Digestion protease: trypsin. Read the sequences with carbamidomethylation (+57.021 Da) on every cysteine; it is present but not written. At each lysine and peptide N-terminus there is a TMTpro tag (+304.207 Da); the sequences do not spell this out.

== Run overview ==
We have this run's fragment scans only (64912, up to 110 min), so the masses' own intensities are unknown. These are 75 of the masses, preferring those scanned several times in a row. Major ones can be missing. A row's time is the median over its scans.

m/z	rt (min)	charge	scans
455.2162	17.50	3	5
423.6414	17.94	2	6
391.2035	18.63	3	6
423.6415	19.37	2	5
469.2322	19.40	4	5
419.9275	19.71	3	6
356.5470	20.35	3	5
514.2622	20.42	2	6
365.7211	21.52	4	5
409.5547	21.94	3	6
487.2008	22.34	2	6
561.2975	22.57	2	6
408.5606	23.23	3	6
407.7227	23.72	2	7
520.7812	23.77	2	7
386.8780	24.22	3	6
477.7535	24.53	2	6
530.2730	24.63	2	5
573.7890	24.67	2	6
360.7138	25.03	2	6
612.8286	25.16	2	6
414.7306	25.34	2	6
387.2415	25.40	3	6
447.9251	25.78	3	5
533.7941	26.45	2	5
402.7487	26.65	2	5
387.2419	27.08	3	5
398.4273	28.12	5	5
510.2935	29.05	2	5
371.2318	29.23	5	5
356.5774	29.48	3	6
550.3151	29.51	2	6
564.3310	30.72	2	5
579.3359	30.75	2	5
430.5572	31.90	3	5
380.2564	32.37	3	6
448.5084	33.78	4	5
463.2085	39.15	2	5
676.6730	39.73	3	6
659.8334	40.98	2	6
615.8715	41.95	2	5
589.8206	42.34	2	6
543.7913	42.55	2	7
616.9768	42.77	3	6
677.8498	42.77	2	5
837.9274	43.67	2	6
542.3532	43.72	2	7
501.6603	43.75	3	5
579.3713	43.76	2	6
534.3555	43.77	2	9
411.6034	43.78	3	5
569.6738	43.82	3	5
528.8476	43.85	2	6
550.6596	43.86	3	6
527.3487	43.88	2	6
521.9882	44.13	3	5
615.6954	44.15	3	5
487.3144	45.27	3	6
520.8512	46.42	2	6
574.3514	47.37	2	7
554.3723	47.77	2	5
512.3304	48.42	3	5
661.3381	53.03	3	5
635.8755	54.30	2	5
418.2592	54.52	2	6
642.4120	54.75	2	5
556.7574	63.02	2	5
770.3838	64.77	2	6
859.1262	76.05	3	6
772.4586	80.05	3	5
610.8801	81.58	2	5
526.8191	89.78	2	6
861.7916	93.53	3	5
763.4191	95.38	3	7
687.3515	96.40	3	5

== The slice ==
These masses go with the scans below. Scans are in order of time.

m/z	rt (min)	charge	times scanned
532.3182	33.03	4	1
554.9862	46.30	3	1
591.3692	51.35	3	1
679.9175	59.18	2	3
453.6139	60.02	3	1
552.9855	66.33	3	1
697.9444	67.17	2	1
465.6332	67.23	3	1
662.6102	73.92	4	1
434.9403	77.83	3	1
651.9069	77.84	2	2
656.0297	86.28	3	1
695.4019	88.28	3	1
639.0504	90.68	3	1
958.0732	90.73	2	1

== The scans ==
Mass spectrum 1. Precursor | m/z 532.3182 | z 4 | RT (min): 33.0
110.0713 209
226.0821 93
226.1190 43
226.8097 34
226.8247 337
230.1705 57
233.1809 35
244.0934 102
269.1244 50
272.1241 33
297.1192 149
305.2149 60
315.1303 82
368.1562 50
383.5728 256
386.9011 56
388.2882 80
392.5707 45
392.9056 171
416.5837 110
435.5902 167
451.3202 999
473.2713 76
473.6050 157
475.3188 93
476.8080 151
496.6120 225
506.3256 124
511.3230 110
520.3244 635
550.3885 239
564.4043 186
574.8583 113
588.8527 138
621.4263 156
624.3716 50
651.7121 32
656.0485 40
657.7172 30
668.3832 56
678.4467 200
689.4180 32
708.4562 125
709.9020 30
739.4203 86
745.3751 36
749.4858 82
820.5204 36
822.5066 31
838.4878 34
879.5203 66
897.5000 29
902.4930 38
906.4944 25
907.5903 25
Annotated peaks:
y1 +K 451.3202
y2 +V 550.3885
y3 +A 621.4263
y4 +S 708.4562
y5 +N 822.5066
y6 +G 879.5203
b4^2 476.8080
b5^2 +S 520.3244
b6^2 +H 588.8527
b6^3 392.9056
b7^2 +A 624.3716
b7^3 416.5837
b8^3 +G 435.5902
b9^2 +N 709.9020
b9^3 473.6050
b5-H2O^2 511.3230
immonium H 110.0713
tag ion 305.2149
Candidates, best first:
1. KGASSHAGNSAVK (99%)

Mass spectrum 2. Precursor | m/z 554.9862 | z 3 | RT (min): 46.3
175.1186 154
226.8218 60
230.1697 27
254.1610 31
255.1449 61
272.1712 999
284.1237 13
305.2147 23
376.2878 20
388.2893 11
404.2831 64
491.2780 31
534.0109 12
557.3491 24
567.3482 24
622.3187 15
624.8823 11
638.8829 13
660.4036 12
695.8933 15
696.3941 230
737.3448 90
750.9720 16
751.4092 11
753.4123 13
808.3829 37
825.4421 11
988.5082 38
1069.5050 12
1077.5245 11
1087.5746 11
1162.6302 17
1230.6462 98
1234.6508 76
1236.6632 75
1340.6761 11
Annotated peaks:
y1 +R 175.1186
y2 +P 272.1712
b1 +V 404.2831
b2 +Y 567.3482
b4^2 +KN 557.3491
b5^2 +Y 638.8829
b6^2 +D 696.3941
y2-H2O 254.1610
y2-NH3 255.1449
a1 376.2878
KNYD internal 825.4421
tag ion 305.2147
Candidates, best first:
1. VYKNYDPR (99%)

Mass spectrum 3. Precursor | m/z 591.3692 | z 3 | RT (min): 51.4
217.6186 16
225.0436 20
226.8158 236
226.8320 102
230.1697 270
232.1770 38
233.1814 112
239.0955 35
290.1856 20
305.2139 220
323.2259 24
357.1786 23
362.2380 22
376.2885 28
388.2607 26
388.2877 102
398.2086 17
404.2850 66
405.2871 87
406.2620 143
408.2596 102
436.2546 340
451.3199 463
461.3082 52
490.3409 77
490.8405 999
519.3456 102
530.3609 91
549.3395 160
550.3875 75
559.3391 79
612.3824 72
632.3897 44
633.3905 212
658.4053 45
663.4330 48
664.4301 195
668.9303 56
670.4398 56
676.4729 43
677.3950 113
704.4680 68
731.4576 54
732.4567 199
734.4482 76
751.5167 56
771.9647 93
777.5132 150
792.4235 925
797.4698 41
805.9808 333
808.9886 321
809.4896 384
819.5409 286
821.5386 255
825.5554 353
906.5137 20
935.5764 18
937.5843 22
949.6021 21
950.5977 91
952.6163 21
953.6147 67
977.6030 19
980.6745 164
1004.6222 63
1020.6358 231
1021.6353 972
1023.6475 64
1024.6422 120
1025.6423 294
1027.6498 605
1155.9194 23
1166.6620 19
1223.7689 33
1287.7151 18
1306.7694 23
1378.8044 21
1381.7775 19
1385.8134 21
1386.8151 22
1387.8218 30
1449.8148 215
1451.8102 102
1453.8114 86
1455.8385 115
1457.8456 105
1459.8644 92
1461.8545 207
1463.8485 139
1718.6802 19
Annotated peaks:
y1 +K 451.3199
y3 +PK 980.6745
y3^2 490.8405
y5 +QD 1223.7689
y5^2 612.3824
y6^2 +I 668.9303
b1 +M 436.2546
b2 +I 549.3395
b3 +Q 677.3950
b4 +D 792.4235
a1 408.2596
IQD internal 357.1786
tag ion 305.2139
Candidates, best first:
1. MIQDPKK (90%)

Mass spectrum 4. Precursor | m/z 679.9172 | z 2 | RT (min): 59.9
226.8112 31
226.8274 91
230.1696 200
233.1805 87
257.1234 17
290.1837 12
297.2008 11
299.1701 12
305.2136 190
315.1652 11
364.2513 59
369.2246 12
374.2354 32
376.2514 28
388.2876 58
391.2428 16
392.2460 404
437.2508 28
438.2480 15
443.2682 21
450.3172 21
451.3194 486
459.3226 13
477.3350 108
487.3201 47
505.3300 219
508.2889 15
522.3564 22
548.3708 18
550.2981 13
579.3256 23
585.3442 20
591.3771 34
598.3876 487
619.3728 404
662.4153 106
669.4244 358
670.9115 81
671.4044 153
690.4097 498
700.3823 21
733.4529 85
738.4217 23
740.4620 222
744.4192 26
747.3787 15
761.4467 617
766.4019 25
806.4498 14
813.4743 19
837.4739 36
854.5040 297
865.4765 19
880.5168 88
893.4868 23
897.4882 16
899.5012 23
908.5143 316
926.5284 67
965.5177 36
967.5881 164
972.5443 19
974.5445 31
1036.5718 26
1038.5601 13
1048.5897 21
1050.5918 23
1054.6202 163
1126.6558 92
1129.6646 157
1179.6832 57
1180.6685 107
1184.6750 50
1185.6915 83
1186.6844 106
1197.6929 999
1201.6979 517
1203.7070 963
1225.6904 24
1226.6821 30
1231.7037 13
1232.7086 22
Annotated peaks:
y1 +K 451.3194
y2 +F 598.3876
y3 +A 669.4244
y4 +A 740.4620
y5 +N 854.5040
y6 +I 967.5881
b1 +S 392.2460
b2 +I 505.3300
b3 +N 619.3728
b4 +A 690.4097
b5 +A 761.4467
b6 +F 908.5143
y5-NH3 837.4739
b2-H2O 487.3201
b5-NH3 744.4192
a1 364.2513
a2 477.3350
a3 591.3771
a4 662.4153
a5 733.4529
a6 880.5168
precursor-H2O^2 670.9115
precursor-NH3^2 671.4044
NAA internal 257.1234
INA internal 299.1701
tag ion 305.2136
Candidates, best first:
1. SINAAFK (99%)

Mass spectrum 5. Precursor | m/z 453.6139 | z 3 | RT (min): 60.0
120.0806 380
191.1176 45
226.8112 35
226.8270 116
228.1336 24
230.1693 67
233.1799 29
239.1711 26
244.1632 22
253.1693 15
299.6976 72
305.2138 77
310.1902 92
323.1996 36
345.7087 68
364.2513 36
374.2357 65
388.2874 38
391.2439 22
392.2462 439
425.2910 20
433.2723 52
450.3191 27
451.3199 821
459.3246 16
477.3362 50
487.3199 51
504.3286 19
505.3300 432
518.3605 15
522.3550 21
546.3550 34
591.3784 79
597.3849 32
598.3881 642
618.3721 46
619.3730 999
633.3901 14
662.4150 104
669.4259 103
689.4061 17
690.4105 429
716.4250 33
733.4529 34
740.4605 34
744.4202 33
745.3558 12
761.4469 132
The same neutral mass as scan 4, at another charge and at about the same time. The peaks in common include scan 4's b2, b3, b4, b5, y1, y2, y3 and y4.
Annotated peaks:
y1 +K 451.3199
y2 +F 598.3881
y2^2 299.6976
y3 +A 669.4259
y4 +A 740.4605
y6^3 +IN 323.1996
b1 +S 392.2462
b2 +I 505.3300
b3 +N 619.3730
b4 +A 690.4105
b5 +A 761.4469
b2-H2O 487.3199
b5-NH3 744.4202
a1 364.2513
a2 477.3362
a3 591.3784
a4 662.4150
a5 733.4529
IN internal 228.1336
immonium F 120.0806
tag ion 305.2138
Candidates, best first:
1. SINAAFK (99%)

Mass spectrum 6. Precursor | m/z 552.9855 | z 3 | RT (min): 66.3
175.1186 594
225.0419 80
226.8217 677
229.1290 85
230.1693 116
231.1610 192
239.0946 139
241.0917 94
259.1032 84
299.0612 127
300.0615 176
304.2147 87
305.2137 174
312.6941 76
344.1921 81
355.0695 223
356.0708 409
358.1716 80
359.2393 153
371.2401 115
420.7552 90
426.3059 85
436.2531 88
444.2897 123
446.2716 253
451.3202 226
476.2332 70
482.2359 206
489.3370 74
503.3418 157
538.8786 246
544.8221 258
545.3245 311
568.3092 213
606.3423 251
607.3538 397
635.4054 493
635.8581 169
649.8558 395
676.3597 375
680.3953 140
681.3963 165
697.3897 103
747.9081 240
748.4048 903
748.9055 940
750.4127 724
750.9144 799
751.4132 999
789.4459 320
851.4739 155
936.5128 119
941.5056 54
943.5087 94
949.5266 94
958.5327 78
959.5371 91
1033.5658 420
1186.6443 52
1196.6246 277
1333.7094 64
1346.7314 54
Annotated peaks:
y1 +R 175.1186
y3 +LA 359.2393
y4 +S 446.2716
y6 +TE 676.3597
y7 +L 789.4459
y8 +F 936.5128
y9 +P 1033.5658
y10 +Y 1196.6246
b1^2 +R 231.1610
b2^2 +Y 312.6941
b7^2 606.3423
b8^2 +S 649.8558
y2-NH3 229.1290
b2-NH3 607.3538
b4-NH3 851.4739
b9-H2O^2 697.3897
tag ion 305.2137
Candidates, best first:
1. RYPFLTESLAR (99%)

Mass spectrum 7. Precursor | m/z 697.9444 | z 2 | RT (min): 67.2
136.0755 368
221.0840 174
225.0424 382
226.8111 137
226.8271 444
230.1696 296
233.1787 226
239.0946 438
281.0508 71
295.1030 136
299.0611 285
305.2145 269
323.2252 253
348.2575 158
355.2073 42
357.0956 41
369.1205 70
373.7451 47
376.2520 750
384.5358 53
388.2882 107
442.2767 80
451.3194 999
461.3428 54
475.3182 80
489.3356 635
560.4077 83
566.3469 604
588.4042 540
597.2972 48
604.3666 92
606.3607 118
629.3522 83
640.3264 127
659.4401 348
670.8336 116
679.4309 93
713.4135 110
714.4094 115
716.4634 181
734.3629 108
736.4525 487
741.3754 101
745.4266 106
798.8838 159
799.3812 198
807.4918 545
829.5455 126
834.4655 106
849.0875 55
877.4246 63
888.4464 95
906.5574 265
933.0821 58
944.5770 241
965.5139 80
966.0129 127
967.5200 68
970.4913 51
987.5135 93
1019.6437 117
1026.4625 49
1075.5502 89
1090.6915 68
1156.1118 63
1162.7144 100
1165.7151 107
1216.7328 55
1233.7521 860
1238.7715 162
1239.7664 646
Annotated peaks:
y1 +K 451.3194
y2 +D 566.3469
y3 +L 679.4309
y4 +G 736.4525
y5 +A 807.4918
y6 +V 906.5574
y7 +L 1019.6437
b1 +A 376.2520
b2 +L 489.3356
b3 +V 588.4042
b4 +A 659.4401
b5 +G 716.4634
b6 +L 829.5455
b7 +D 944.5770
a1 348.2575
a2 461.3428
a3 560.4077
tag ion 305.2145
Candidates, best first:
1. ALVAGLDK (99%)

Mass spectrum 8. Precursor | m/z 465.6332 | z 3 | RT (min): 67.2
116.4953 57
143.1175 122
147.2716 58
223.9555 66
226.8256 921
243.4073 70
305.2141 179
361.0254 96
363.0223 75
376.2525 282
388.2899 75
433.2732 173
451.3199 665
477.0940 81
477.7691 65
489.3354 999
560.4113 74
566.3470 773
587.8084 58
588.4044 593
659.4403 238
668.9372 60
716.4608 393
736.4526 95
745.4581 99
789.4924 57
The same neutral mass as scan 7, at another charge and at about the same time. The peaks in common include that scan's b1, b2, b3, b4, b5, y1, y2 and y4.
Annotated peaks:
y1 +K 451.3199
y2 +D 566.3470
y4 +GL 736.4526
b1 +A 376.2525
b2 +L 489.3354
b3 +V 588.4044
b4 +A 659.4403
b5 +G 716.4608
a3 560.4113
tag ion 305.2141
Candidates, best first:
1. ALVAGLDK (99%)

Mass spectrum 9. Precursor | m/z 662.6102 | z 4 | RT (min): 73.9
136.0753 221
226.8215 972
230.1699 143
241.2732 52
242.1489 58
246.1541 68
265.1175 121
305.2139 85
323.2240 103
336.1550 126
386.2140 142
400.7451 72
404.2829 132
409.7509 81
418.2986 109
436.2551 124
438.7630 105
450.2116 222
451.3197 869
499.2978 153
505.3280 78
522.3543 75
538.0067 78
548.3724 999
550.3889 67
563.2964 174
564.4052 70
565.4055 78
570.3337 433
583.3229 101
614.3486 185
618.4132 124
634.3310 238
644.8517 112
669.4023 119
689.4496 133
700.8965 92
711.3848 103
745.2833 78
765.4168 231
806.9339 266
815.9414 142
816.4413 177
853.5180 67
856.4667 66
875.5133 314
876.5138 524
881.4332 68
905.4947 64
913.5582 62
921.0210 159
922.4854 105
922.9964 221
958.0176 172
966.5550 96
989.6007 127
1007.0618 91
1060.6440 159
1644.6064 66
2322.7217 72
Annotated peaks:
y2 +AR 246.1541
y4 +GM[Oxidation] 450.2116
y5 +L 563.2964
y6 +A 634.3310
b1 +V 404.2829
b2 +T 505.3280
b3 +L 618.4132
b4 +A 689.4496
b6 +YN 966.5550
b10^2 700.8965
b11^2 +E 765.4168
b12^2 +T 815.9414
b14^2 +VN 922.4854
b15^2 +A 958.0176
y4-CH4SO 386.2140
y5-CH4SO 499.2978
y6-CH4SO 570.3337
y7-CH4SO 669.4023
b12-H2O^2 806.9339
b13-H2O^2 856.4667
AVA internal 242.1489
immonium Y 136.0753
tag ion 305.2139
b12^2 13C 816.4413
Candidates, best first:
1. VTLAYNPSHLETVNAVALGM[Oxidation]AR (99%)

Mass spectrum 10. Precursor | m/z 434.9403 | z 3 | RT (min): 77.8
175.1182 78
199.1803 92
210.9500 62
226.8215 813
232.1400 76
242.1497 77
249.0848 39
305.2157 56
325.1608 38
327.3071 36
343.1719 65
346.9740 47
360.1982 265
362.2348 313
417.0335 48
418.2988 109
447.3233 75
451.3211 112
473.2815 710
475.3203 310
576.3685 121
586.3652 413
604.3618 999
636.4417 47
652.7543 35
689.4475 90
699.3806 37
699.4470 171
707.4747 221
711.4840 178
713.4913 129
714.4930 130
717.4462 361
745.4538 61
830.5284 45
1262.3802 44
Annotated peaks:
y1 +R 175.1182
y2 +G 232.1400
y3 +Q 360.1982
y4 +L 473.2815
y5 +I 586.3652
y6 +I 699.4470
b1 +G 362.2348
b2 +L 475.3203
b3 +E 604.3618
b4 +I 717.4462
b5 +I 830.5284
y3-NH3 343.1719
a2 447.3233
a3 576.3685
a4 689.4475
LQ internal 242.1497
tag ion 305.2157
Candidates, best first:
1. GLEIILQGR (99%)

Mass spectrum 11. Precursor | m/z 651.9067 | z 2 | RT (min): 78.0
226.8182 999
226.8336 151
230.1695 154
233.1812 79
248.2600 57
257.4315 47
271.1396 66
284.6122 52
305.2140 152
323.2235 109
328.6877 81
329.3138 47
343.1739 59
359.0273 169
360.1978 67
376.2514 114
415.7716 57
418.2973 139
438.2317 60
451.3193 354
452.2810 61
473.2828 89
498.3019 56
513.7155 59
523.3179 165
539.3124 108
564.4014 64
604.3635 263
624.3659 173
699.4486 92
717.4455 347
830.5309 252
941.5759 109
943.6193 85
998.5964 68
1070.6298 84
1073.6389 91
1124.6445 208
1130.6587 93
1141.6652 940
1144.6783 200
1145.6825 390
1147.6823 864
The same neutral mass as scan 10, in a different charge state and at about the same time. The peaks in common include scan 10's b3, b4, b5, y3, y4 and y6.
Annotated peaks:
y3 +QGR 360.1978
y4 +L 473.2828
y6 +II 699.4486
y8 +LE 941.5759
b3 +GLE 604.3635
b4 +I 717.4455
b5 +I 830.5309
b6 +L 943.6193
y3-NH3 343.1739
tag ion 305.2140
Candidates, best first:
1. GLEIILQGR (99%)

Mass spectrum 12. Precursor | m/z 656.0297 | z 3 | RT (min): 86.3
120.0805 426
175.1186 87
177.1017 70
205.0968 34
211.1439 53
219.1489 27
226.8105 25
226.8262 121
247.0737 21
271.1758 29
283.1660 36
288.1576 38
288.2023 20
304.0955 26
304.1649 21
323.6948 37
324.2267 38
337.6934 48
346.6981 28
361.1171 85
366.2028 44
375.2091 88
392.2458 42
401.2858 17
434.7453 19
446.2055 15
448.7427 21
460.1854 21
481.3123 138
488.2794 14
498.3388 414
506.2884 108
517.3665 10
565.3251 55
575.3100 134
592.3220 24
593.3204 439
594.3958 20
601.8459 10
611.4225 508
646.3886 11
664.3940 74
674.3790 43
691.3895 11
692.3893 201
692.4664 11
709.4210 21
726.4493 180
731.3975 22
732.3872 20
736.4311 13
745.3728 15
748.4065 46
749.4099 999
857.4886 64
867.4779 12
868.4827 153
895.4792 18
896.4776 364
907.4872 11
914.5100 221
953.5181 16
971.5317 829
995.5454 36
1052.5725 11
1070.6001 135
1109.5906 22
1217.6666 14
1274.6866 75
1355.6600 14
Annotated peaks:
y1 +R 175.1186
y2 +I 288.2023
y3 +L 401.2858
y4 +P 498.3388
y5 +I 611.4225
y6 +D 726.4493
y7 +M 857.4886
y8 +G 914.5100
y9 +G 971.5317
y10 +V 1070.6001
y11 +F 1217.6666
y12 +G 1274.6866
b1 +S 392.2458
b2 +N 506.2884
b3 +S 593.3204
b4 +V 692.3893
b5 +G 749.4099
b6 +F 896.4776
b7 +V 995.5454
b8 +G 1052.5725
b9 +G 1109.5906
b11 +MD 1355.6600
y2-NH3 271.1758
y4-NH3 481.3123
y5-NH3 594.3958
y6-NH3 709.4210
y9-H2O 953.5181
b2-H2O 488.2794
b3-H2O 575.3100
b4-H2O 674.3790
b5-H2O 731.3975
b5-NH3 732.3872
a3 565.3251
a4 664.3940
a6 868.4827
GF-CO internal 177.1017
GF internal 205.0968
IP internal 211.1439
MD internal 247.0737
GMD internal 304.0955
VGF internal 304.1649
IPL internal 324.2267
GGMD internal 361.1171
immonium F 120.0805
Candidates, best first:
1. SNSVGFVGGMDIPLIR (99%)

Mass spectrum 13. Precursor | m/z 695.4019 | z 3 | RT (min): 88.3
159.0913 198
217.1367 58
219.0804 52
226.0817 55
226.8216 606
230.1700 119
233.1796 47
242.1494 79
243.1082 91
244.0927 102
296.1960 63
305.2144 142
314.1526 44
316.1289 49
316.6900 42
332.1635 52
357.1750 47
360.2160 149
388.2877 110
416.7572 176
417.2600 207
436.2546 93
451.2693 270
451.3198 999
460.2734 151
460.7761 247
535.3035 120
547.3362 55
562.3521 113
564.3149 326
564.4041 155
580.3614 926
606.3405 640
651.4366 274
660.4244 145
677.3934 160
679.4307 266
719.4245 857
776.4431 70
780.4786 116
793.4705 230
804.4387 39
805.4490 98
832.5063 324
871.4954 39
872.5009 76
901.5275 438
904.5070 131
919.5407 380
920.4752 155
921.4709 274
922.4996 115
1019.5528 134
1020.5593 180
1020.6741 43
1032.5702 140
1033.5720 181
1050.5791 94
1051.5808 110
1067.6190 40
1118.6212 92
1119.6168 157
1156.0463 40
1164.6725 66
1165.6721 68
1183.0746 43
Annotated peaks:
y1 +K 451.3198
y2 +E 580.3614
y3 +V 679.4307
y4 +N 793.4705
b2 +TE 535.3035
b3 +A 606.3405
b4 +L 719.4245
b5 +I 832.5063
b6 +S 919.5407
b7 +M 1050.5791
y2-H2O 562.3521
y4-NH3 776.4431
y5-NH3 904.5070
b6-H2O 901.5275
b7-H2O 1032.5702
SM internal 219.0804
IQ internal 242.1494
QN internal 243.1082
ISM-H2O internal 314.1526
ISM internal 332.1635
tag ion 305.2144
b7-H2O 13C 1033.5720
b7 13C 1051.5808
Candidates, best first:
1. TEALISMIQNVEK (99%)
Further peaks fit a co-eluting peptide: MQLQDVVWESLK/3 at m/z 695.40, with b2 564.3149, y2 564.4041, y3 651.4366, b3 677.3934, y4 780.4786, b4 805.4490, b5 920.4752, b6 1019.5528, b7 1118.6212

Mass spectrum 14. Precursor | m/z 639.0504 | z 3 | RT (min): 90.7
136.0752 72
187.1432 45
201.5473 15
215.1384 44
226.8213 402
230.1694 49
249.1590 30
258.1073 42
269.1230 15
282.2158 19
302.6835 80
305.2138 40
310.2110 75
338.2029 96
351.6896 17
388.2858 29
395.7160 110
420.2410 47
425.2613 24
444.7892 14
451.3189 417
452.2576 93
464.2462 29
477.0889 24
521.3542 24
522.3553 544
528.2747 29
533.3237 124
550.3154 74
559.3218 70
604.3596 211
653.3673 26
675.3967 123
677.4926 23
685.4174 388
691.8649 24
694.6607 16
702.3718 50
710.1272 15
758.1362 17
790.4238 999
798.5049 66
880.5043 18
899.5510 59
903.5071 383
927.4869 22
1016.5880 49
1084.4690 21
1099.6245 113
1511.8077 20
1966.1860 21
Annotated peaks:
y1 +K 451.3189
y2 +A 522.3553
y3 +Y 685.4174
y4 +L 798.5049
y5 +T 899.5510
b1 +D 420.2410
b2 +I 533.3237
b3 +A 604.3596
b4 +A 675.3967
b5 +D 790.4238
b6 +L 903.5071
b7 +L 1016.5880
b8-H2O 1099.6245
LT-CO internal 187.1432
LT internal 215.1384
AAD internal 258.1073
immonium Y 136.0752
tag ion 305.2138
Candidates, best first:
1. DIAADLLTLYAK (99%)

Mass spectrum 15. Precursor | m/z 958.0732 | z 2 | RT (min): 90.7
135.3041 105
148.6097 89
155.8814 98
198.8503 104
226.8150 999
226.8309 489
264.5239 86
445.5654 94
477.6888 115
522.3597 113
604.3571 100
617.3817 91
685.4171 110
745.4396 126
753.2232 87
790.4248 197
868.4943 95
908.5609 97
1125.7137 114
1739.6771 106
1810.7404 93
The same neutral mass as scan 14, at another charge and at about the same time. Recurring here: that scan's b3, b5, y2 and y3.
Annotated peaks:
y2 +AK 522.3597
y3 +Y 685.4171
y7 1125.7137
b3 +DIA 604.3571
b5 +AD 790.4248
Candidates, best first:
1. DIAADLLTLYAK (90%)

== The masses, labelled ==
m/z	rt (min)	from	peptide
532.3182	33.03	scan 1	KGASSHAGNSAVK
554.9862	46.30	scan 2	VYKNYDPR
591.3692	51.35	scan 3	MIQDPKK
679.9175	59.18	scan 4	SINAAFK
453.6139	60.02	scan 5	SINAAFK
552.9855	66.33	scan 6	RYPFLTESLAR
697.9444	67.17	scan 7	ALVAGLDK
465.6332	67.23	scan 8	ALVAGLDK
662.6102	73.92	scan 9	VTLAYNPSHLETVNAVALGM[Oxidation]AR
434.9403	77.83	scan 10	GLEIILQGR
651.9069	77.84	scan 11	GLEIILQGR
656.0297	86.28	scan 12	SNSVGFVGGMDIPLIR
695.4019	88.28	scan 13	TEALISMIQNVEK
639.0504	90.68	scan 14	DIAADLLTLYAK
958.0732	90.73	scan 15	DIAADLLTLYAK